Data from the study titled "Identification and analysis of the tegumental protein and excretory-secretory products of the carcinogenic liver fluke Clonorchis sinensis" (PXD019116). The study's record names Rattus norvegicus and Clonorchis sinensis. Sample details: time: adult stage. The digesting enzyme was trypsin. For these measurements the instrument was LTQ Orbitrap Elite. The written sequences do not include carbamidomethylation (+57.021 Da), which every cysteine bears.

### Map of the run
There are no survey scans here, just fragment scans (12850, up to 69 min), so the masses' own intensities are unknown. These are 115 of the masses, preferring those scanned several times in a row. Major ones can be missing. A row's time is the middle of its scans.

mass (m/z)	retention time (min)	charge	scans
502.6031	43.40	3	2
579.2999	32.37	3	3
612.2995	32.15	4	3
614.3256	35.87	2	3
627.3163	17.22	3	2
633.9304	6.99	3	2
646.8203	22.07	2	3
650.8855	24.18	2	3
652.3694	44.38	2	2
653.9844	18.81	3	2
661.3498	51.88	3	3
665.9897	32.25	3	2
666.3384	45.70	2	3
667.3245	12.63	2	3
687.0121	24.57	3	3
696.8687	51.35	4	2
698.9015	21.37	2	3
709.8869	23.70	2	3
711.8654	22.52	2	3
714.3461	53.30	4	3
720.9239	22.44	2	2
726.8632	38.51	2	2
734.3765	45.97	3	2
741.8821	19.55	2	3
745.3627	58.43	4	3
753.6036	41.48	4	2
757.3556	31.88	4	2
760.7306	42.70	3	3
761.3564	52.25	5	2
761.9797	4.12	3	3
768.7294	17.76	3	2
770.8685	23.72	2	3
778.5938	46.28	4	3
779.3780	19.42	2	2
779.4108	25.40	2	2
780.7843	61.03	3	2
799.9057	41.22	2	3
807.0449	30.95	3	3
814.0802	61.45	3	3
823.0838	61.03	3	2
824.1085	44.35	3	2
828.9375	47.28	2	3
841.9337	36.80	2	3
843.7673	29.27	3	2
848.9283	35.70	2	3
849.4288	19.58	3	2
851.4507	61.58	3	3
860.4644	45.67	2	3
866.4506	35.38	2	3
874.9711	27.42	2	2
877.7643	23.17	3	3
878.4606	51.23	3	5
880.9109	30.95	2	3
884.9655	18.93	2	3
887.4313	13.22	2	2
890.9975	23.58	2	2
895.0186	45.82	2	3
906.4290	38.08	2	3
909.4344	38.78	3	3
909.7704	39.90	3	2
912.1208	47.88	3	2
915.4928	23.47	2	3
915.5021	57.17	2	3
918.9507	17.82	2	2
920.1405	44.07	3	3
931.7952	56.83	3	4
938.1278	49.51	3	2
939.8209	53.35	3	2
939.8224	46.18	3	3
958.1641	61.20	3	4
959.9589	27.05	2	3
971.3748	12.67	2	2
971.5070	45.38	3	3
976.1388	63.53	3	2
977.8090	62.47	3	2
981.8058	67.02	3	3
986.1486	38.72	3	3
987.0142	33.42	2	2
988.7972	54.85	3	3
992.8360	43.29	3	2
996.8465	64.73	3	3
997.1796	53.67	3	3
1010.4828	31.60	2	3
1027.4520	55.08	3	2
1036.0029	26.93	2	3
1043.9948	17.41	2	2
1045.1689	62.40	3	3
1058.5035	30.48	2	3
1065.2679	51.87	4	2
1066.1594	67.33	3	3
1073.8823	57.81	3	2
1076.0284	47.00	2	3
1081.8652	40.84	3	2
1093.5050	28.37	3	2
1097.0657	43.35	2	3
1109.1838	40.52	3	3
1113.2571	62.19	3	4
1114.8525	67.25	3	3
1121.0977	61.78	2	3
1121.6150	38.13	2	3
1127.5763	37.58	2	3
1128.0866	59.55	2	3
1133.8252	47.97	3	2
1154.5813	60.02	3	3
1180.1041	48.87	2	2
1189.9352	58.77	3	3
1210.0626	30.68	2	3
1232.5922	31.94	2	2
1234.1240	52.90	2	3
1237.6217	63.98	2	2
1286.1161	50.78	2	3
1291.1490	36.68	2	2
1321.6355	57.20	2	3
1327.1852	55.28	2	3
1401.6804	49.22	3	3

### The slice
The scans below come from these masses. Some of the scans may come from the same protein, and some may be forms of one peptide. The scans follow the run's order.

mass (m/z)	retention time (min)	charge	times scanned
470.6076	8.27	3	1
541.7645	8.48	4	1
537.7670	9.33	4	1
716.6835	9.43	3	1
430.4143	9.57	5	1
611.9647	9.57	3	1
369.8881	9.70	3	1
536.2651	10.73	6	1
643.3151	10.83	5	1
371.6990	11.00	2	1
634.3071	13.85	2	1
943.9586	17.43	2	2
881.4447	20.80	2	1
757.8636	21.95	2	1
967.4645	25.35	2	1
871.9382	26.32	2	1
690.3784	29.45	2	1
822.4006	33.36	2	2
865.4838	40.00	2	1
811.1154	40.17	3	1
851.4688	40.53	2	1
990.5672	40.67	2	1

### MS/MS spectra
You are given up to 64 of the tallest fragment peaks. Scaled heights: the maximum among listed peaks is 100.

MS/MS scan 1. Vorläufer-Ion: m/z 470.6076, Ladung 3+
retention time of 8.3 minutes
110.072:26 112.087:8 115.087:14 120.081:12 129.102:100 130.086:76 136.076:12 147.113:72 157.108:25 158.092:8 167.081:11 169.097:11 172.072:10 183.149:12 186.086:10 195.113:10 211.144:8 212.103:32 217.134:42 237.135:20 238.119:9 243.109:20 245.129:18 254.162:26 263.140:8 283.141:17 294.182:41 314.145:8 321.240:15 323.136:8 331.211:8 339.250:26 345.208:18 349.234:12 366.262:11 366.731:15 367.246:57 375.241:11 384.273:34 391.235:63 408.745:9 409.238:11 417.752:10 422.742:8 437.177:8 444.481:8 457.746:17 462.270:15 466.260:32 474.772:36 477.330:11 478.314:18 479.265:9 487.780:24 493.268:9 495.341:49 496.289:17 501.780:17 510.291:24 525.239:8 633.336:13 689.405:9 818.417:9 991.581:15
What each peak is: {"imm. R-NH3": 112.087, "imm. F": 120.081, "y1-H2O": 129.102, "y1-NH3": 130.086, "y1": 147.113, "internal NA-CO": 158.092, "internal AP": 169.097, "internal GN": 172.072, "internal PI-CO": 183.149, "internal NA": 186.086, "internal PI": 211.144, "internal PN": 212.103, "internal PF-CO": 217.134, "b2-NH3": 237.135, "internal NAG": 243.109, "internal PF": 245.129, "b2": 254.162, "internal PNA": 283.141, "y2": 294.182, "internal AGNA": 314.145, "a3": 339.250, "b6-NH3++": 345.208, "b3-H2O": 349.234, "b3": 367.246, "y3": 391.235, "b8-H2O++": 408.745, "b8-NH3++": 409.238, "b8++": 417.752, "y4": 462.270, "b9-NH3++": 466.260, "b9++": 474.772, "b4-H2O": 477.330, "b4-NH3": 478.314, "b4": 495.341, "b10-NH3++": 501.780, "b10++": 510.291, "internal PNAGNA": 525.239, "y6": 633.336, "b6-NH3": 689.405, "y8": 818.417}
Peptide: RPIKPNAGNAPFK
Match confidence: 99%
Source protein: Calponin (CLF_102832, H2KPZ5)

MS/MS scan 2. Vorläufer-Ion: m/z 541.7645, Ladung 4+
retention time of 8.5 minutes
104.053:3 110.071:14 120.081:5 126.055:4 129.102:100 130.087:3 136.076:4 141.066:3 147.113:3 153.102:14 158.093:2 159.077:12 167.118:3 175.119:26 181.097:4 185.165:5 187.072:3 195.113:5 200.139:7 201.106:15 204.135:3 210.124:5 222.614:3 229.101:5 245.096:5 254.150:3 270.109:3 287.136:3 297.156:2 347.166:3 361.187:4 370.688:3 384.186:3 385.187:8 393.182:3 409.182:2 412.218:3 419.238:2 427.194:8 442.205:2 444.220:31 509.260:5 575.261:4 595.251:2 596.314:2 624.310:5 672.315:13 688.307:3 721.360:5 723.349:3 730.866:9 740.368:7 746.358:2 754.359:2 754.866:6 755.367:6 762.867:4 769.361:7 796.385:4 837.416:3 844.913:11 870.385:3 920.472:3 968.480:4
What each peak is: {"imm. M": 104.053, "y1-NH3": 158.093, "a2": 159.077, "y1": 175.119, "b2": 187.072, "y4++": 222.614, "internal PGD": 270.109, "b3-H2O": 297.156, "y3": 347.166, "y7++": 385.187, "b4": 412.218, "y4-NH3": 427.194, "y4": 444.220, "y5": 575.261, "internal PPMPGD": 595.251, "y6": 672.315, "y14-NH3++": 746.358, "y14++": 754.866, "y14++ M+1": 755.367, "y7": 769.361}
Peptide: DAKPPM[+15.9949]PGDRDAKPPMPGDR
Match confidence: 85%
Alternative assignments: DAKPPMP[+15.9949]GDRDAKPPMPGDR (10%)
The peaks do not settle the modification site.
Source protein: PPMP I antigen Cs34 (E9KZF4)

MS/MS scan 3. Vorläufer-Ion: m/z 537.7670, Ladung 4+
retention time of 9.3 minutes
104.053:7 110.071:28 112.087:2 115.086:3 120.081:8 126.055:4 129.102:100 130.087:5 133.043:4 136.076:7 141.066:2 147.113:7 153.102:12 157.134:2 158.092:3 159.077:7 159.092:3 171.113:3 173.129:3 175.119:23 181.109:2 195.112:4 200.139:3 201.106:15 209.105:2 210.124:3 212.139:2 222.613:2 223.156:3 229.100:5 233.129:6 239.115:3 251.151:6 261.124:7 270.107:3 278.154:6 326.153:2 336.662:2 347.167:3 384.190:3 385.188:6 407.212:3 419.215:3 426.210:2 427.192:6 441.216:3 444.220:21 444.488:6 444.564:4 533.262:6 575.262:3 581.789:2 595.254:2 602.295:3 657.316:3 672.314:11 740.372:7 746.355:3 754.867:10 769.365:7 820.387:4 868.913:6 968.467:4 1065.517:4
Compared with scan 2, the neutral mass is about 15.99 Da lighter. Shared peaks include that scan's y3, y4, y4++, y5, y6, y7, y7++ and y14++.
What each peak is: {"imm. M": 104.053, "imm. R-NH3": 112.087, "y1-NH3": 158.092, "a2": 159.077, "y1": 175.119, "y4++": 222.613, "internal PGD": 270.107, "internal PPM": 326.153, "y6++": 336.662, "y3": 347.167, "y7++": 385.188, "y4-H2O": 426.210, "y4-NH3": 427.192, "y4": 444.220, "b10++": 533.262, "y5": 575.262, "internal PPMPGD": 595.254, "y6": 672.314, "y14-NH3++": 746.355, "y14++": 754.867, "y7": 769.365, "y15++": 820.387, "y16++": 868.913, "b10": 1065.517}
Peptide: DAKPPMPGDRDAKPPMPGDR
Match confidence: 99%
Source protein: PPMP I antigen Cs34 (E9KZF4)

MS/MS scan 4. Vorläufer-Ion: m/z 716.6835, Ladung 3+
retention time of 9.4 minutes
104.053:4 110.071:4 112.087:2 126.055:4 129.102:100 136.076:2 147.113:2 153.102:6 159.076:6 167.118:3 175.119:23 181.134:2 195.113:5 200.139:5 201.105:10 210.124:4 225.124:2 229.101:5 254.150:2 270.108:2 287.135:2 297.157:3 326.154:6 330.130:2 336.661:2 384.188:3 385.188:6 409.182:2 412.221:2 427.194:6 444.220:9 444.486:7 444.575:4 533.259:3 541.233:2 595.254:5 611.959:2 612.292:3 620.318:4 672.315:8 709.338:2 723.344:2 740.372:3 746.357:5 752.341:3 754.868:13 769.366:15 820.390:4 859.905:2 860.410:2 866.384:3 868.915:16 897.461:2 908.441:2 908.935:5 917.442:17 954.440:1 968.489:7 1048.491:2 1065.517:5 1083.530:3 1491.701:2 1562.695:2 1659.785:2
Same neutral mass as scan 3, at another charge and at about the same time. The peaks in common include scan 3's y4, y6, y6++, y7, y7++, y14++, y15++ and y16++.
What each peak is: {"imm. M": 104.053, "imm. R-NH3": 112.087, "a2": 159.076, "internal PP-CO": 167.118, "y1": 175.119, "internal PP": 195.113, "internal AK": 200.139, "internal PM-CO": 201.105, "internal PM": 229.101, "internal PGD": 270.108, "b3-H2O": 297.157, "internal PPM": 326.154, "y6++": 336.661, "y7++": 385.188, "b4": 412.221, "y4-NH3": 427.194, "y4": 444.220, "b10++": 533.259, "internal PGDRD": 541.233, "internal PPMPGD": 595.254, "y17+++": 611.959, "y17+++ M+1": 612.292, "y11++": 620.318, "y6": 672.315, "y14-NH3++": 746.357, "y7-NH3": 752.341, "y14++": 754.868, "y7": 769.366, "y15++": 820.390, "y16-H2O++": 859.905, "y16-NH3++": 860.410, "y16++": 868.915, "y8": 897.461, "y17-H2O++": 908.441, "y17-NH3++": 908.935, "y17++": 917.442, "b10-NH3": 1048.491, "b10": 1065.517, "y10": 1083.530, "y14-NH3": 1491.701}
Peptide: DAKPPMPGDRDAKPPMPGDR
Match confidence: 99%
Source protein: PPMP I antigen Cs34 (E9KZF4)

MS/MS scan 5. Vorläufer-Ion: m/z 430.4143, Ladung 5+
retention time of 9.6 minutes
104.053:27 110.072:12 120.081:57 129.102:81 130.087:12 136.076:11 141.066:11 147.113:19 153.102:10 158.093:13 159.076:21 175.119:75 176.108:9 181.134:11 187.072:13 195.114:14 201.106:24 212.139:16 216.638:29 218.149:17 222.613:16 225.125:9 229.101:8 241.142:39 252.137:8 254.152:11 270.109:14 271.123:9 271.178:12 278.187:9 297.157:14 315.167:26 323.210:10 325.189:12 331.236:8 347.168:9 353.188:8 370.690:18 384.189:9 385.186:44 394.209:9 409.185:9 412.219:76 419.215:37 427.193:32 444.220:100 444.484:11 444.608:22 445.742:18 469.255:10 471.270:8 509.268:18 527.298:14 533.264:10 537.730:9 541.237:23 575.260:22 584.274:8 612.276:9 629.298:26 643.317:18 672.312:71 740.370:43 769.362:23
The same neutral mass as scan 3, in a different charge state and at about the same time. The peaks in common include scan 3's y1, y3, y4, y4++, y5, y6, y7 and y7++.
What each peak is: {"imm. M": 104.053, "y1-NH3": 158.093, "a2": 159.076, "y1": 175.119, "b2": 187.072, "internal PP": 195.114, "internal PM-CO": 201.106, "y4++": 222.613, "internal PM": 229.101, "internal PGD": 270.109, "b3-H2O": 297.157, "b3": 315.167, "internal KPP": 323.210, "y3": 347.168, "y7++": 385.186, "b4-H2O": 394.209, "b4": 412.219, "y4-NH3": 427.193, "y4": 444.220, "internal RDAK": 471.270, "b5": 509.268, "b10++": 533.264, "internal PGDRD": 541.237, "y5": 575.260, "internal PGDRDA": 612.276, "y6": 672.312, "y7": 769.362}
Peptide: DAKPPMPGDRDAKPPMPGDR
Match confidence: 99%
Source protein: PPMP I antigen Cs34 (E9KZF4)

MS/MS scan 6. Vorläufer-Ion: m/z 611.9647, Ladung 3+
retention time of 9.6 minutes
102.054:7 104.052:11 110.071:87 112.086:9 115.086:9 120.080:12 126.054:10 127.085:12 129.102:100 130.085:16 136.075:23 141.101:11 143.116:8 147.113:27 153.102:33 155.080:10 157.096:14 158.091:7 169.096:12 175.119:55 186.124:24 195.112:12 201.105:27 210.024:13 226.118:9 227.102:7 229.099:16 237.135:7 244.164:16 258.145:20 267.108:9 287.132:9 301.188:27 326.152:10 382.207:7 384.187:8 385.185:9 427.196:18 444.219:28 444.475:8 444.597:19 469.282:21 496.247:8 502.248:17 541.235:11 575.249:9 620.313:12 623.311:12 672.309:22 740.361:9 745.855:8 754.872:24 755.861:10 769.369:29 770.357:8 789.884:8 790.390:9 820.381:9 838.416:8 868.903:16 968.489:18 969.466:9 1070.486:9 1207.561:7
Against scan 4, the neutral mass is about 314.16 Da lighter. Recurring here: scan 4's y4, y6, y7, y7++, y11++, y14++, y15++ and y16++.
What each peak is: {"imm. M": 104.052, "imm. R-NH3": 112.086, "y1-NH3": 158.091, "y1": 175.119, "b2": 195.112, "b3": 326.152, "y7++": 385.185, "y4-NH3": 427.196, "y4": 444.219, "internal PGDRD": 541.235, "y5": 575.249, "y11++": 620.313, "y6": 672.309, "y14-H2O++": 745.855, "y14++": 754.872, "y7": 769.369, "y15++": 820.381, "y16++": 868.903, "y9": 968.489}
Peptide: PPMPGDRDAKPPMPGDR
Match confidence: 99%
Source protein: PPMP I antigen Cs34 (E9KZF4)

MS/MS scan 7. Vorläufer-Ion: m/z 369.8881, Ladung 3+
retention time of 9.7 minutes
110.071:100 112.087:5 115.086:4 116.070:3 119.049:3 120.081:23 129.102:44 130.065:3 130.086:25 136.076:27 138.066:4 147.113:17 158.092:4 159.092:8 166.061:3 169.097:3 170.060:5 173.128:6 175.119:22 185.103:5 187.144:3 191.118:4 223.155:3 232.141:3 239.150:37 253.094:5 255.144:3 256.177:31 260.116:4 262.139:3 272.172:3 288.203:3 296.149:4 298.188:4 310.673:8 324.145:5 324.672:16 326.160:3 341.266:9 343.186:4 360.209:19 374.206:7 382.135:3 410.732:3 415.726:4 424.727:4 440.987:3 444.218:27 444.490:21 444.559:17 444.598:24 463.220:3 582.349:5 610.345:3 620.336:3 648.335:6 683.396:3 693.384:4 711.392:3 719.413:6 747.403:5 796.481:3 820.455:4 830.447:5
What each peak is: {"imm. H": 110.071, "imm. R-NH3": 112.087, "y1-H2O": 129.102, "y1-NH3": 130.086, "y1": 147.113, "imm. W": 159.092, "a2": 296.149, "b2": 324.145, "b5++": 324.672, "b6++": 374.206, "b7-H2O++": 415.726, "b7++": 424.727, "b3-NH3": 463.220, "a5": 620.336, "b5": 648.335, "a6": 719.413, "b6": 747.403, "b7-H2O": 830.447}
Peptide: HWRPAVTIK
Match confidence: 99%
Source protein: SUMO-conjugating enzyme UBC9 (CSKR_103825, A0A3R7FRG7)

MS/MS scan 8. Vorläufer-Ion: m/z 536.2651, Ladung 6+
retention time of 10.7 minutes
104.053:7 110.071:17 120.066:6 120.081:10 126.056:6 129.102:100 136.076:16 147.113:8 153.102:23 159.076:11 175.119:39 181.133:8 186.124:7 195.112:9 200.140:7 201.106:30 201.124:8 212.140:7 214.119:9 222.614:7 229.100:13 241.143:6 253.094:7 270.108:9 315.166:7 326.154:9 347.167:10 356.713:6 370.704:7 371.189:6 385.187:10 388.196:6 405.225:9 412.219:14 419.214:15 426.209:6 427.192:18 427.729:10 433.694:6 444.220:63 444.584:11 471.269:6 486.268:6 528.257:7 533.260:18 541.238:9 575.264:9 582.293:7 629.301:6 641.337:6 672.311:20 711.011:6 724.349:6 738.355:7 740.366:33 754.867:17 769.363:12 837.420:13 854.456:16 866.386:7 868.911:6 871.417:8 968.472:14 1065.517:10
Compared with scan 3, this peptide measures about 1064.51 Da heavier. Shared peaks include that scan's y4, y4++, y5, y6, y7, y7++, y14++ and y16++.
What each peak is: {"imm. M": 104.053, "a2": 159.076, "y1": 175.119, "y4++": 222.614, "internal PGD": 270.108, "b3": 315.166, "internal PPM": 326.154, "y3": 347.167, "y7++": 385.187, "b4": 412.219, "y4-H2O": 426.209, "y4-NH3": 427.192, "y4": 444.220, "internal RDAK": 471.269, "b10++": 533.260, "internal PGDRD": 541.238, "y5": 575.264, "y6": 672.311, "y14++": 754.867, "y7": 769.363, "y16++": 868.911, "b10": 1065.517}
Peptide: DAKPPMPGDRDAKPPMPGDRDAKPPMPGDR
Match confidence: 90%
Source protein: PPMP I antigen Cs34 (E9KZF4)

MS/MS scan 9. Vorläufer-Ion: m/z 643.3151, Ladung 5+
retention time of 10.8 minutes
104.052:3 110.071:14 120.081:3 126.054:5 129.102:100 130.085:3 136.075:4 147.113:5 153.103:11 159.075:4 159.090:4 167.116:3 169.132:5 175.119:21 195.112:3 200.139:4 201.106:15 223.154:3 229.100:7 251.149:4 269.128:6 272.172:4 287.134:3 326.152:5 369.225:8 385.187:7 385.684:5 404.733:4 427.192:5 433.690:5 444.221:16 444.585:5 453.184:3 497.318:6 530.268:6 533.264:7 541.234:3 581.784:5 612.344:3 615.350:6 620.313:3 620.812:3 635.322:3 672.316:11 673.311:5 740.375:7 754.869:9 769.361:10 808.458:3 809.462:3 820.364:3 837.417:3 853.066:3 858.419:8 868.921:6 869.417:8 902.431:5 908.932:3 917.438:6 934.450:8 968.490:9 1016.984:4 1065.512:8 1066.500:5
The same neutral mass as scan 8, at another charge and at about the same time. Recurring here: scan 8's b10++, y1, y4, y6, y7, y7++, y14++ and y16++.
What each peak is: {"imm. M": 104.052, "a2": 159.075, "y1": 175.119, "internal PPM": 326.152, "y7++": 385.187, "y4-NH3": 427.192, "y4": 444.221, "b10++": 533.264, "internal PGDRD": 541.234, "y11++": 620.313, "y11++ M+1": 620.812, "y6": 672.316, "y14++": 754.869, "y7": 769.361, "y24+++": 858.419, "y16++": 868.921, "y16++ M+1": 869.417, "y17-NH3++": 908.932, "y17++": 917.438, "y26+++": 934.450, "y9": 968.490, "b10": 1065.512, "y10-NH3": 1066.500}
Peptide: DAKPPMPGDRDAKPPMPGDRDAKPPMPGDR
Match confidence: 90%
Source protein: PPMP I antigen Cs34 (E9KZF4)

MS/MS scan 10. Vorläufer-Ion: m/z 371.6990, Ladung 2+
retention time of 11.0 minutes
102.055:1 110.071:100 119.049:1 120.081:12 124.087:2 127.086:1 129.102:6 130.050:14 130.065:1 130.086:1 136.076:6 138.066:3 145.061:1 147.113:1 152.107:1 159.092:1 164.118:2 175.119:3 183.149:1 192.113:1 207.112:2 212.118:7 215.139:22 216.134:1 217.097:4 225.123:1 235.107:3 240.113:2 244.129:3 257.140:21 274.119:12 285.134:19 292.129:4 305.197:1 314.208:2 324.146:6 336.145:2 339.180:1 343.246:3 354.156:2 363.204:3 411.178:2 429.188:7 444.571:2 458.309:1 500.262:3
What each peak is: nothing assigned
Peptide: unassigned

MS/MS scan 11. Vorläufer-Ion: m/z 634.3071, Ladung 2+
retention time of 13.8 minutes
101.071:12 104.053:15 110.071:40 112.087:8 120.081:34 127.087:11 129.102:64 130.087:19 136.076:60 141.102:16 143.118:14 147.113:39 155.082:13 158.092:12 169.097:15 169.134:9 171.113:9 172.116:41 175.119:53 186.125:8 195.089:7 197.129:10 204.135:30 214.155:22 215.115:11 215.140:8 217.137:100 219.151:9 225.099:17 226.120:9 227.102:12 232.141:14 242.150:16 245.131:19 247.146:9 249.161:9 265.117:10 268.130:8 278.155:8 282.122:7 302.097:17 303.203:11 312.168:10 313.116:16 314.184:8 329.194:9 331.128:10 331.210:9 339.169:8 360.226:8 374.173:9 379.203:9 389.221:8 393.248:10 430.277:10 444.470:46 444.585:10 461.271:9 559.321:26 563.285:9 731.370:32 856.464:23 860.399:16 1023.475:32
What each peak is: {"imm. M": 104.053, "imm. R-NH3": 112.087, "imm. Y": 136.076, "y1-NH3": 158.092, "y1": 175.119, "y2-NH3": 215.115, "a2": 217.137, "y2": 232.141, "b2": 245.131, "internal EGD": 302.097, "y3-NH3": 314.184, "y3": 331.210, "y4": 430.277, "y5": 559.321, "y7": 731.370, "y9": 1023.475}
Peptide: MIYEGDEVVGR
Match confidence: 99%
Source protein: Nuclear transport factor 2 (CLF_110863, G7YU02)

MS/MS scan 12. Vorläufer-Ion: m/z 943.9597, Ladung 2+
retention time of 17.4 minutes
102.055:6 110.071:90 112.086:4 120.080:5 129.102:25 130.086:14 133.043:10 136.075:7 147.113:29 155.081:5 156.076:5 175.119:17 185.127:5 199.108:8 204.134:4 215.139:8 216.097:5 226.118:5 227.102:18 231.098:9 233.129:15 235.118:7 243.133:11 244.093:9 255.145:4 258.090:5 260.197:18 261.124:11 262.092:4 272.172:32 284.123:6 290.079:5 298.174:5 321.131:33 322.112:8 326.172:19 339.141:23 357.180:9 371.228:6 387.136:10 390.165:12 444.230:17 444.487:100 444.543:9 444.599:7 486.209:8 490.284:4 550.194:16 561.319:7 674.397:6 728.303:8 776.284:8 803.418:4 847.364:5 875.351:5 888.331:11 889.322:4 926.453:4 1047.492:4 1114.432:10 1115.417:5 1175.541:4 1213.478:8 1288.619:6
What each peak is: {"imm. E": 102.055, "imm. H": 110.071, "y1-H2O": 129.102, "y1-NH3": 130.086, "imm. C(cam)": 133.043, "imm. Y": 136.075, "y1": 147.113, "y2": 260.197, "b3-H2O": 321.131, "b3-NH3": 322.112, "internal PEV": 326.172, "b3": 339.141, "y3-H2O": 371.228, "internal ECP": 387.136, "internal PYE": 390.165, "y4": 490.284, "internal PYEC": 550.194, "y5": 561.319, "y6": 674.397, "b6": 728.303, "b7": 888.331, "b9": 1114.432, "b10": 1213.478}
Peptide: SNHPYECPEVIATEIK
Match confidence: 99%
Source protein: Protein CutA (CSKR_106657, A0A8T1MPX8)

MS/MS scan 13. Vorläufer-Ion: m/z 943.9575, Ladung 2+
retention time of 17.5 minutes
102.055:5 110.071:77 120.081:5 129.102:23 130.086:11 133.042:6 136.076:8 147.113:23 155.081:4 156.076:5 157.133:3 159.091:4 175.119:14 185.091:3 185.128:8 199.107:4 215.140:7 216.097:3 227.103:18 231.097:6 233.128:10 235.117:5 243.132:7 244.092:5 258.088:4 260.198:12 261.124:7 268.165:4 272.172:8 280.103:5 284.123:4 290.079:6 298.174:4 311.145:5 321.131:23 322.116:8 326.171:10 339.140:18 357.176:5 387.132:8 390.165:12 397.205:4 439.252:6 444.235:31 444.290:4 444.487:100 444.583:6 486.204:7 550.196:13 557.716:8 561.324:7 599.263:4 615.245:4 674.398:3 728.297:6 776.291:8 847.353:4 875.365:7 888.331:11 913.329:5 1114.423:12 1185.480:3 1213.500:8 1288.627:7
The same precursor as scan 12 and at about the same time. Recurring here: scan 12's b6, b7, b9, b10, y1, y2, y5 and y6.
What each peak is: {"imm. E": 102.055, "imm. H": 110.071, "y1-H2O": 129.102, "y1-NH3": 130.086, "imm. C(cam)": 133.042, "imm. Y": 136.076, "y1": 147.113, "y2": 260.198, "a3": 311.145, "b3-H2O": 321.131, "b3-NH3": 322.116, "internal PEV": 326.171, "b3": 339.140, "internal ECP": 387.132, "internal PYE": 390.165, "internal PEVI": 439.252, "internal CPEV": 486.204, "internal PYEC": 550.196, "b9++": 557.716, "y5": 561.324, "b5": 599.263, "y6": 674.398, "b6": 728.297, "internal PYECPE": 776.291, "b7": 888.331, "b9": 1114.423, "b10": 1213.500, "y11": 1288.627}
Peptide: SNHPYECPEVIATEIK
Match confidence: 99%
Source protein: Protein CutA (CSKR_106657, A0A8T1MPX8)

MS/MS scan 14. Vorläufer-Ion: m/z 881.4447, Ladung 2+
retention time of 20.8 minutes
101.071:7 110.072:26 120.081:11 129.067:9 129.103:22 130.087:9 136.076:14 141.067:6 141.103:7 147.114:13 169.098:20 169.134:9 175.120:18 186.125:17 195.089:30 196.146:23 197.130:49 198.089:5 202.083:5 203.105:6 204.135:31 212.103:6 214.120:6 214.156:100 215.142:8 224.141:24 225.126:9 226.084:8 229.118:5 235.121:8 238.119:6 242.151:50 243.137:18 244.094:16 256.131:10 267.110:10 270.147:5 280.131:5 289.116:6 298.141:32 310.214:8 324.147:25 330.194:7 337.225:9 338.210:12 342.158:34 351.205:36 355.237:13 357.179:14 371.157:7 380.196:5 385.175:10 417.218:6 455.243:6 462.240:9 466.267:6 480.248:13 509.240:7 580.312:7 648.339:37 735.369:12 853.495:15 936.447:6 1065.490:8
What each peak is: {"a1": 101.071, "imm. F": 120.081, "y1-H2O": 129.103, "y1-NH3": 130.087, "internal PA-CO": 141.103, "y1": 147.114, "internal PA": 169.098, "y2-H2O": 186.125, "internal SN": 202.083, "y2": 204.135, "internal NV": 214.120, "a2": 214.156, "internal IE-CO": 215.142, "b2-H2O": 224.141, "b2-NH3": 225.126, "internal EN-H2O": 226.084, "internal VE": 229.118, "internal SPA-H2O": 238.119, "b2": 242.151, "internal IE": 243.137, "internal EN": 244.094, "internal SPA": 256.131, "internal PAE-H2O": 280.131, "internal SNS": 289.116, "internal PAE": 298.141, "b3-H2O": 337.225, "b3-NH3": 338.210, "y3": 351.205, "b3": 355.237, "internal IEN": 357.179, "internal SPAE": 385.175, "y4-H2O": 462.240, "b4-H2O": 466.267, "y4": 480.248, "b5-H2O": 580.312, "y6": 648.339, "y7": 735.369, "y9": 936.447, "y10": 1065.490}
Peptide: QLIENVESNSPAEFGK
Match confidence: 99%
Source protein: Na(+)/H(+) exchange regulatory cofactor-like protein nrfl-1 (CSKR_107309, A0A8T1MA27)

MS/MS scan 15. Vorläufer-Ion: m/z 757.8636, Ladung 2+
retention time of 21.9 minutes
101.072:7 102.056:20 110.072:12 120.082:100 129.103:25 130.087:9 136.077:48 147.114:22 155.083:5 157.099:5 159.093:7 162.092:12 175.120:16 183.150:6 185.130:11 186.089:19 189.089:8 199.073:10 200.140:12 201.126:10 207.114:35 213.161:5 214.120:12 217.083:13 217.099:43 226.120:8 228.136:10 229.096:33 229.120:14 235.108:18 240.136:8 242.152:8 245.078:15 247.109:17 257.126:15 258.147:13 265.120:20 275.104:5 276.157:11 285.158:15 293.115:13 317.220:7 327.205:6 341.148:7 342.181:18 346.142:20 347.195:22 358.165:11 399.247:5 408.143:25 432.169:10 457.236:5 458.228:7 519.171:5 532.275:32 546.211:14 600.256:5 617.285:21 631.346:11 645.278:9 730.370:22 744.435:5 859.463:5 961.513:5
What each peak is: {"imm. Q": 101.072, "imm. E": 102.056, "imm. F": 120.082, "y1-H2O": 129.103, "y1-NH3": 130.087, "imm. Y": 136.077, "y1": 147.114, "internal VG": 157.099, "internal GQ": 186.089, "internal SE-CO": 189.089, "internal SE-H2O": 199.073, "internal DL-CO": 201.126, "a2": 207.114, "internal LV": 213.161, "internal SE": 217.083, "b2-H2O": 217.099, "internal DL": 229.120, "b2": 235.108, "internal ED": 245.078, "internal GQA": 257.126, "y2-H2O": 258.147, "internal EY-CO": 265.120, "internal EY-H2O": 275.104, "y2": 276.157, "internal VGQ": 285.158, "internal EY": 293.115, "b3-H2O": 346.142, "y3": 347.195, "internal EDL": 358.165, "internal YED": 408.143, "internal EDLV": 457.236, "y4-NH3": 458.228, "y5": 532.275, "y6": 631.346, "y7": 744.435, "y8": 859.463}
Peptide: FSEYEDLVGQAEK
Match confidence: 99%
Source protein: Na(+)/H(+) exchange regulatory cofactor-like protein nrfl-1 (CSKR_107309, A0A8T1MA27)

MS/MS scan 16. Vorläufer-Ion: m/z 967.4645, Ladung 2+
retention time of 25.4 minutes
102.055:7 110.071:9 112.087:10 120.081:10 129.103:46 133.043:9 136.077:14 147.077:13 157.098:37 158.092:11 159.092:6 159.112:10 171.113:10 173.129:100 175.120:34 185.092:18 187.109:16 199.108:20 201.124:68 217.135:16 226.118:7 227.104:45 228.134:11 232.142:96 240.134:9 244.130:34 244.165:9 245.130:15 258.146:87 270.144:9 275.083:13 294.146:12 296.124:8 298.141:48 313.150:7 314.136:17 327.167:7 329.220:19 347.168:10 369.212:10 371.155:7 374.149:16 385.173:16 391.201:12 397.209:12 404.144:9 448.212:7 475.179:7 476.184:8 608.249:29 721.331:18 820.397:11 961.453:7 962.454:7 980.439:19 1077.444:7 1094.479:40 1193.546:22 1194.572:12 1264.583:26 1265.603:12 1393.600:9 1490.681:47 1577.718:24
What each peak is: {"imm. E": 102.055, "imm. R-NH3": 112.087, "internal GV-CO": 129.103, "imm. C(cam)": 133.043, "internal GV": 157.098, "y1-NH3": 158.092, "internal VS-CO": 159.112, "internal IG": 171.113, "a2": 173.129, "y1": 175.120, "internal SP": 185.092, "internal VS": 187.109, "internal PE-CO": 199.108, "b2": 201.124, "internal GVS-H2O": 226.118, "internal PE": 227.104, "y2": 232.142, "b3-H2O": 240.134, "internal GVS": 244.130, "b3": 258.146, "internal NC": 275.083, "internal SPE-H2O": 296.124, "internal PEA": 298.141, "internal SPE": 314.136, "y3": 347.168, "internal VNC": 374.149, "internal SPEA": 385.173, "internal PEAV": 397.209, "y4": 448.212, "y5": 608.249, "y6": 721.331, "y7": 820.397, "y8": 980.439, "y9-NH3": 1077.444, "y9": 1094.479, "y10": 1193.546, "y11": 1264.583, "y13": 1490.681, "y14": 1577.718}
Peptide: SIGVSPEAVNCVICTDGR
Match confidence: 99%
Source protein: Metallo-beta-lactamase domain-containing protein 1 (CLF_110437, G7YKQ7)

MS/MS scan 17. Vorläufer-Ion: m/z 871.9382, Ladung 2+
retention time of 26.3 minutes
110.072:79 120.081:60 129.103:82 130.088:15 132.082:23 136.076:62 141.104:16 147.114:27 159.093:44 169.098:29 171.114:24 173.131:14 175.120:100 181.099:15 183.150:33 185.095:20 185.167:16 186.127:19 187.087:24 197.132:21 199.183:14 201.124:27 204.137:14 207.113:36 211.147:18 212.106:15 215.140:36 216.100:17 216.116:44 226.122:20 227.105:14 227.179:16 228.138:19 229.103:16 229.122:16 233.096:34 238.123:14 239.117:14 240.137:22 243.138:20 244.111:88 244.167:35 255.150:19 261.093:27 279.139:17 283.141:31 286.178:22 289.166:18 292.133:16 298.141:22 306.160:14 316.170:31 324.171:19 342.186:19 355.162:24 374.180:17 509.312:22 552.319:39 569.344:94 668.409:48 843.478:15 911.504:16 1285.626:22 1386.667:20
What each peak is: {"imm. W": 159.093, "y1": 175.120, "internal TGG": 216.100, "a2": 216.116, "b2": 244.111, "y5-NH3": 552.319, "y5": 569.344, "y6": 668.409, "y8": 911.504, "y12": 1285.626, "y13": 1386.667}
Peptide: GWITGGMEQDVPPTVR
Match confidence: 90%
Source protein: Metallo-beta-lactamase domain-containing protein 1 (CLF_110437, G7YKQ7)

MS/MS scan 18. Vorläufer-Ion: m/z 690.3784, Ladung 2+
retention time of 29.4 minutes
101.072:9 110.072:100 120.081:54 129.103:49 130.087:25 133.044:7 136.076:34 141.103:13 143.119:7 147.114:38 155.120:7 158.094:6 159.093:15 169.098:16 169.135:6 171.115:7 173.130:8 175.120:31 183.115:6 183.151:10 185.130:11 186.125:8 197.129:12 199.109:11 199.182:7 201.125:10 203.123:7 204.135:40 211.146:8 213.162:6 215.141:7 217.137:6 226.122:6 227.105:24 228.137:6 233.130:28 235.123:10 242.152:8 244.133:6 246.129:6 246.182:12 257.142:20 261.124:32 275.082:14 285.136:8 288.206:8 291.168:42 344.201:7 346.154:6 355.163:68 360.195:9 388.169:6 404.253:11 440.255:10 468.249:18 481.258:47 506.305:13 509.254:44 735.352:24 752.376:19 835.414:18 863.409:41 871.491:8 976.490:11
What each peak is: {"imm. Q": 101.072, "imm. H": 110.072, "imm. F": 120.081, "y1-H2O": 129.103, "y1-NH3": 130.087, "y1": 147.114, "internal IS-CO": 173.130, "internal IS-H2O": 183.115, "y2-H2O": 186.125, "a2": 197.129, "internal PE-CO": 199.109, "internal IS": 201.125, "y2": 204.135, "internal PE": 227.105, "internal QI": 242.152, "internal FH-CO": 257.142, "internal FH": 285.136, "y3": 291.168, "a3": 344.201, "b3-NH3": 355.163, "y4": 404.253, "internal PEQI": 468.249, "a4": 481.258, "b4": 509.254, "b6": 735.352, "a7": 835.414, "b7": 863.409, "y8": 871.491, "b8": 976.490}
Peptide: [-17.0265]-QLFHPEQIISGK
Match confidence: 50%
Alternative assignments: [-17.0265]-QLFHPEQLISGK (50%)
The I/L forms fit the peaks equally well.
Source protein: a variant or close relative of Tubulin alpha chain (CSKR_107857, A0A3R7CTR4)

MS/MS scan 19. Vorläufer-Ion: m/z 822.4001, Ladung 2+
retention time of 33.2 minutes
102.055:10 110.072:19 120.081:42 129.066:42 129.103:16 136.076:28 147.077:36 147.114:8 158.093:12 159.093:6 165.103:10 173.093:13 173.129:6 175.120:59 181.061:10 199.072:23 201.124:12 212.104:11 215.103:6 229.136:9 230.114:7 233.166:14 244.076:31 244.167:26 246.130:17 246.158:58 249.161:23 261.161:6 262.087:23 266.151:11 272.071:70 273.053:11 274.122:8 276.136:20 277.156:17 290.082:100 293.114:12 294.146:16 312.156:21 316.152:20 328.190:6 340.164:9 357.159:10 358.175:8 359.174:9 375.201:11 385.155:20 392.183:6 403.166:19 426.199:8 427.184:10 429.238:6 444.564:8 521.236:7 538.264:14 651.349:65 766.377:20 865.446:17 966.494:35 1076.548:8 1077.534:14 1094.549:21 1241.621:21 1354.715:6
What each peak is: {"a1": 102.055, "imm. F": 120.081, "imm. Y": 136.076, "y1-NH3": 158.093, "internal TV-CO": 173.129, "y1": 175.120, "internal TV": 201.124, "internal QT-H2O": 212.104, "internal VD": 215.103, "internal QT": 230.114, "internal LF-CO": 233.166, "internal CL-CO": 246.130, "y2": 246.158, "internal LY-CO": 249.161, "internal LF": 261.161, "a2": 262.087, "b2-H2O": 272.071, "internal CL": 274.122, "internal FQ": 276.136, "internal LY": 277.156, "b2": 290.082, "internal YE": 293.114, "internal TVD": 316.152, "internal VDL": 328.190, "y3-NH3": 358.175, "y3": 375.201, "b3-H2O": 385.155, "internal DLY": 392.183, "b3": 403.166, "internal TVDL": 429.238, "y4-NH3": 521.236, "y4": 538.264, "y5": 651.349, "y6": 766.377, "y7": 865.446, "y8": 966.494, "y9-H2O": 1076.548, "y9-NH3": 1077.534, "y9": 1094.549, "y10": 1241.621, "y11": 1354.715}
Peptide: ECLFQTVDLYEAR
Match confidence: 99%
Source protein: Calponin (CLF_102832, H2KPZ5)

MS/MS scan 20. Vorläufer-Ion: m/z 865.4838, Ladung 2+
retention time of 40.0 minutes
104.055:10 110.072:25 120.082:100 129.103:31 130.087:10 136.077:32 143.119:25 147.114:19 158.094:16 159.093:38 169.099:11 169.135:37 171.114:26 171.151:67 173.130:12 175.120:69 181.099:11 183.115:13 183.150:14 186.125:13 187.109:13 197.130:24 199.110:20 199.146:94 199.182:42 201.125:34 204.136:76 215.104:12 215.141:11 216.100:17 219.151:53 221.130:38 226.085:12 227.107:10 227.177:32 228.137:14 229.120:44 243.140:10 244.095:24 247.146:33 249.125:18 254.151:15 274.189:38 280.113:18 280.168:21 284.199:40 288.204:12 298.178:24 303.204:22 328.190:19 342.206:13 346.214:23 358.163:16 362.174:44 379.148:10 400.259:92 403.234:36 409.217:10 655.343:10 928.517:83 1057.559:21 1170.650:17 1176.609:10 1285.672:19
What each peak is: {"imm. F": 120.082, "y1-NH3": 158.094, "a2": 171.151, "y1": 175.120, "b2": 199.146, "y2": 274.189, "internal PTV-H2O": 280.168, "internal PTV": 298.178, "internal VDL": 328.190, "b3": 346.214, "internal DLE": 358.163, "internal FVD": 362.174, "y3": 403.234, "y8": 928.517, "y9": 1057.559, "y10": 1170.650, "y11": 1285.672}
Peptide: VVFVDLEPTVIDEVR
Match confidence: 99%
Source protein: a variant or close relative of Tubulin alpha chain (CSKR_107857, A0A3R7CTR4)

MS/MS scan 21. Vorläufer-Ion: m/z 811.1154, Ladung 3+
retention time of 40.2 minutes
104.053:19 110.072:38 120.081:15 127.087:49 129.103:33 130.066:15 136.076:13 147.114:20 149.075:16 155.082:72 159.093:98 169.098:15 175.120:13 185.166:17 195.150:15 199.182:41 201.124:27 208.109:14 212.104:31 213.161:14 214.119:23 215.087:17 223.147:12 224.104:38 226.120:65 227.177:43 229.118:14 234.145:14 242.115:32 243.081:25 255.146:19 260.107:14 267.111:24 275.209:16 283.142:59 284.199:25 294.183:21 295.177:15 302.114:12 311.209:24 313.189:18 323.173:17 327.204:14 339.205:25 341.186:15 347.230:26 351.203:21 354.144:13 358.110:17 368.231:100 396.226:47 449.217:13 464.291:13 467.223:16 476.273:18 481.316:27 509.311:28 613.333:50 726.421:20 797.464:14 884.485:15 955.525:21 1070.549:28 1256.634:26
What each peak is: {"imm. H": 110.072, "a2": 127.087, "y1-H2O": 129.103, "y1": 147.114, "b2": 155.082, "imm. W": 159.093, "internal PA": 169.098, "internal IV-CO": 185.166, "internal II-CO": 199.182, "internal SL": 201.124, "b3-H2O": 208.109, "internal NP": 212.104, "internal IV": 213.161, "internal VN": 214.119, "internal PGS-H2O": 224.104, "b3": 226.120, "internal II": 227.177, "internal PGS": 242.115, "a4": 255.146, "internal HE": 267.111, "b4": 283.142, "internal GII": 284.199, "internal WD": 302.114, "internal IVN": 327.204, "internal PAGI": 339.205, "internal PGSV": 341.186, "y3": 347.230, "internal HES": 354.144, "a5": 368.231, "b5": 396.226, "y4": 476.273, "a6": 481.316, "b6": 509.311, "y5": 613.333, "y6": 726.421, "y8": 884.485, "y9": 955.525, "y10": 1070.549, "y11": 1256.634}
Peptide: GPAGIIIVNPGSVWDASALHESLK
Match confidence: 99%
Source protein: Metallo-beta-lactamase domain-containing protein 1 (CLF_110437, G7YKQ7)

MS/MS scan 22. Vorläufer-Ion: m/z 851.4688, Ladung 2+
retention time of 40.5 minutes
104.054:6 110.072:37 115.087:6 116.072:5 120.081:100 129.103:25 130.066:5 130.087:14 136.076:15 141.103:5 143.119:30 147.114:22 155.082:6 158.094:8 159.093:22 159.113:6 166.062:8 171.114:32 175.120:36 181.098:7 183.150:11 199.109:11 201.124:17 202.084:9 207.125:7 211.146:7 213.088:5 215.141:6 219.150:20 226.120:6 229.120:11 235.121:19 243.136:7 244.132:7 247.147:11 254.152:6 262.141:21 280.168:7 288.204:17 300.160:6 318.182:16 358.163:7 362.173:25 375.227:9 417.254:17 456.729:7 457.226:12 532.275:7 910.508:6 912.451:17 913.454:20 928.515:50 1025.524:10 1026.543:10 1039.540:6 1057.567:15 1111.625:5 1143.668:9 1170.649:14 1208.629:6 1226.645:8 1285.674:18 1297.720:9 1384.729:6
What each peak is: {"imm. F": 120.081, "a2": 143.119, "y1-NH3": 158.094, "b2": 171.114, "y1": 175.120, "internal PT-H2O": 181.098, "internal PT": 199.109, "internal TV": 201.124, "internal LE-CO": 215.141, "internal VF-CO": 219.150, "internal DL": 229.120, "internal LE": 243.136, "internal VF": 247.147, "y2": 288.204, "b3": 318.182, "internal DLE": 358.163, "internal FVD": 362.173, "b4": 417.254, "b5": 532.275, "y8-H2O": 910.508, "y8": 928.515, "y9-H2O": 1039.540, "y9": 1057.567, "b11": 1170.649, "b12": 1285.674, "y12": 1384.729}
Peptide: AVFVDLEPTVVDELR
Match confidence: 95%
Source protein: a variant or close relative of Tubulin alpha chain (CSKR_107857, A0A3R7CTR4)

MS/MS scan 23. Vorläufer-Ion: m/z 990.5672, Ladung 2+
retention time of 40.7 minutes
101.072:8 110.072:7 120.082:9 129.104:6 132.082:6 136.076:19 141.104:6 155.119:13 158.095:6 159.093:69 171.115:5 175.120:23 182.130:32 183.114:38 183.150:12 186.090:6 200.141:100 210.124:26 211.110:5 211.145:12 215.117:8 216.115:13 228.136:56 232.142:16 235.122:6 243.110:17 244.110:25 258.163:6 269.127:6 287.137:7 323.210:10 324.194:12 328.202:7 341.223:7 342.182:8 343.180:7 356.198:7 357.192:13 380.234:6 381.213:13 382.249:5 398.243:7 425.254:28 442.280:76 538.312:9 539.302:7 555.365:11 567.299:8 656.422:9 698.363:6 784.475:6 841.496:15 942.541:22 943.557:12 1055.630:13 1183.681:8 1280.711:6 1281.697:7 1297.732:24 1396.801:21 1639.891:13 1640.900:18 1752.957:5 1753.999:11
What each peak is: {"a1": 101.072, "y1-NH3": 158.095, "imm. W": 159.093, "internal IG": 171.115, "y1": 175.120, "internal IP-CO": 183.150, "internal GQ": 186.090, "a2": 200.141, "b2-H2O": 210.124, "b2-NH3": 211.110, "internal IP": 211.145, "y2-NH3": 215.117, "internal GW-CO": 216.115, "b2": 228.136, "y2": 232.142, "internal NQ": 243.110, "internal GW": 244.110, "internal TGQ-H2O": 269.127, "internal TGQ": 287.137, "b3-H2O": 323.210, "b3-NH3": 324.194, "y3-NH3": 328.202, "b3": 341.223, "internal VNQ": 342.182, "internal GWV": 343.180, "internal NQL": 356.198, "internal IGW": 357.192, "b4-H2O": 380.234, "b4-NH3": 381.213, "b4": 398.243, "y4-NH3": 425.254, "y4": 442.280, "y5": 555.365, "b5-NH3": 567.299, "y7": 784.475, "y8": 841.496, "y9": 942.541, "y10": 1055.630, "y11": 1183.681, "y12-NH3": 1280.711, "y12": 1297.732, "y13": 1396.801, "y15": 1639.891, "y15 M+1": 1640.900}
Peptide: QVIGWVNQLTGQTIPLGR
Match confidence: 99%
Source protein: Calponin (CLF_102832, H2KPZ5)

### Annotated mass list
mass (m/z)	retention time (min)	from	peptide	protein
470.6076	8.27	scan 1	RPIKPNAGNAPFK	Calponin (H2KPZ5)
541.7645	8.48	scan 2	DAKPPM[+15.9949]PGDRDAKPPMPGDR (site uncertain)	PPMP I antigen Cs34 (E9KZF4)
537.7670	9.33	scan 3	DAKPPMPGDRDAKPPMPGDR	PPMP I antigen Cs34 (E9KZF4)
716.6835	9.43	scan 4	DAKPPMPGDRDAKPPMPGDR	PPMP I antigen Cs34 (E9KZF4)
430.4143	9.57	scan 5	DAKPPMPGDRDAKPPMPGDR	PPMP I antigen Cs34 (E9KZF4)
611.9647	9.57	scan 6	PPMPGDRDAKPPMPGDR	PPMP I antigen Cs34 (E9KZF4)
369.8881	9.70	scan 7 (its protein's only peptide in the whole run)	HWRPAVTIK	SUMO-conjugating enzyme UBC9 (A0A3R7FRG7) (rests on one peptide)
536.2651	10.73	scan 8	DAKPPMPGDRDAKPPMPGDRDAKPPMPGDR	PPMP I antigen Cs34 (E9KZF4)
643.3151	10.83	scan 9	DAKPPMPGDRDAKPPMPGDRDAKPPMPGDR	PPMP I antigen Cs34 (E9KZF4)
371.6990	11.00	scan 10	unknown	-
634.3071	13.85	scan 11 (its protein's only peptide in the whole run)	MIYEGDEVVGR	Nuclear transport factor 2 (G7YU02) (rests on one peptide)
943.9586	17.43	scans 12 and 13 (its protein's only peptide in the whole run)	SNHPYECPEVIATEIK	Protein CutA (A0A8T1MPX8) (rests on one peptide)
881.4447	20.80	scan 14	QLIENVESNSPAEFGK	Na(+)/H(+) exchange regulatory cofactor-like protein nrfl-1 (A0A8T1MA27)
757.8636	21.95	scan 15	FSEYEDLVGQAEK	Na(+)/H(+) exchange regulatory cofactor-like protein nrfl-1 (A0A8T1MA27)
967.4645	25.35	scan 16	SIGVSPEAVNCVICTDGR	Metallo-beta-lactamase domain-containing protein 1 (G7YKQ7)
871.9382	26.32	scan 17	GWITGGMEQDVPPTVR	Metallo-beta-lactamase domain-containing protein 1 (G7YKQ7)
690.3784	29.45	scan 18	[-17.0265]-QLFHPEQIISGK (I or L uncertain)	a variant or close relative of Tubulin alpha chain (A0A3R7CTR4)
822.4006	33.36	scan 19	ECLFQTVDLYEAR	Calponin (H2KPZ5)
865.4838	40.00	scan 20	VVFVDLEPTVIDEVR	a variant or close relative of Tubulin alpha chain (A0A3R7CTR4)
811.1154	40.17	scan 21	GPAGIIIVNPGSVWDASALHESLK	Metallo-beta-lactamase domain-containing protein 1 (G7YKQ7)
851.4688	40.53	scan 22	AVFVDLEPTVVDELR	a variant or close relative of Tubulin alpha chain (A0A3R7CTR4)
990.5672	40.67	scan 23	QVIGWVNQLTGQTIPLGR	Calponin (H2KPZ5)

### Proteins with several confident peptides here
- Scans 1, 19 and 23: 3 peptides of Calponin (CLF_102832, H2KPZ5). These scans cover residues 29-46, 82-94 and 114-126 of its 361 residues.
- Scans 2, 3, 4, 5, 6, 8 and 9: 3 peptides of PPMP I antigen Cs34 (E9KZF4). These scans cover residues 23-52 of its 265 residues.
- Scans 14 and 15: 2 peptides of Na(+)/H(+) exchange regulatory cofactor-like protein nrfl-1 (CSKR_107309, A0A8T1MA27). These scans cover residues 39-54 and 101-113 of its 177 residues.
- Scans 16, 17 and 21: 3 peptides of Metallo-beta-lactamase domain-containing protein 1 (CLF_110437, G7YKQ7). These scans cover residues 35-76 and 142-157 of its 235 residues.
- Scans 18, 20 and 22: 3 peptides of Tubulin alpha chain (CSKR_107857, A0A3R7CTR4) or of its close relatives.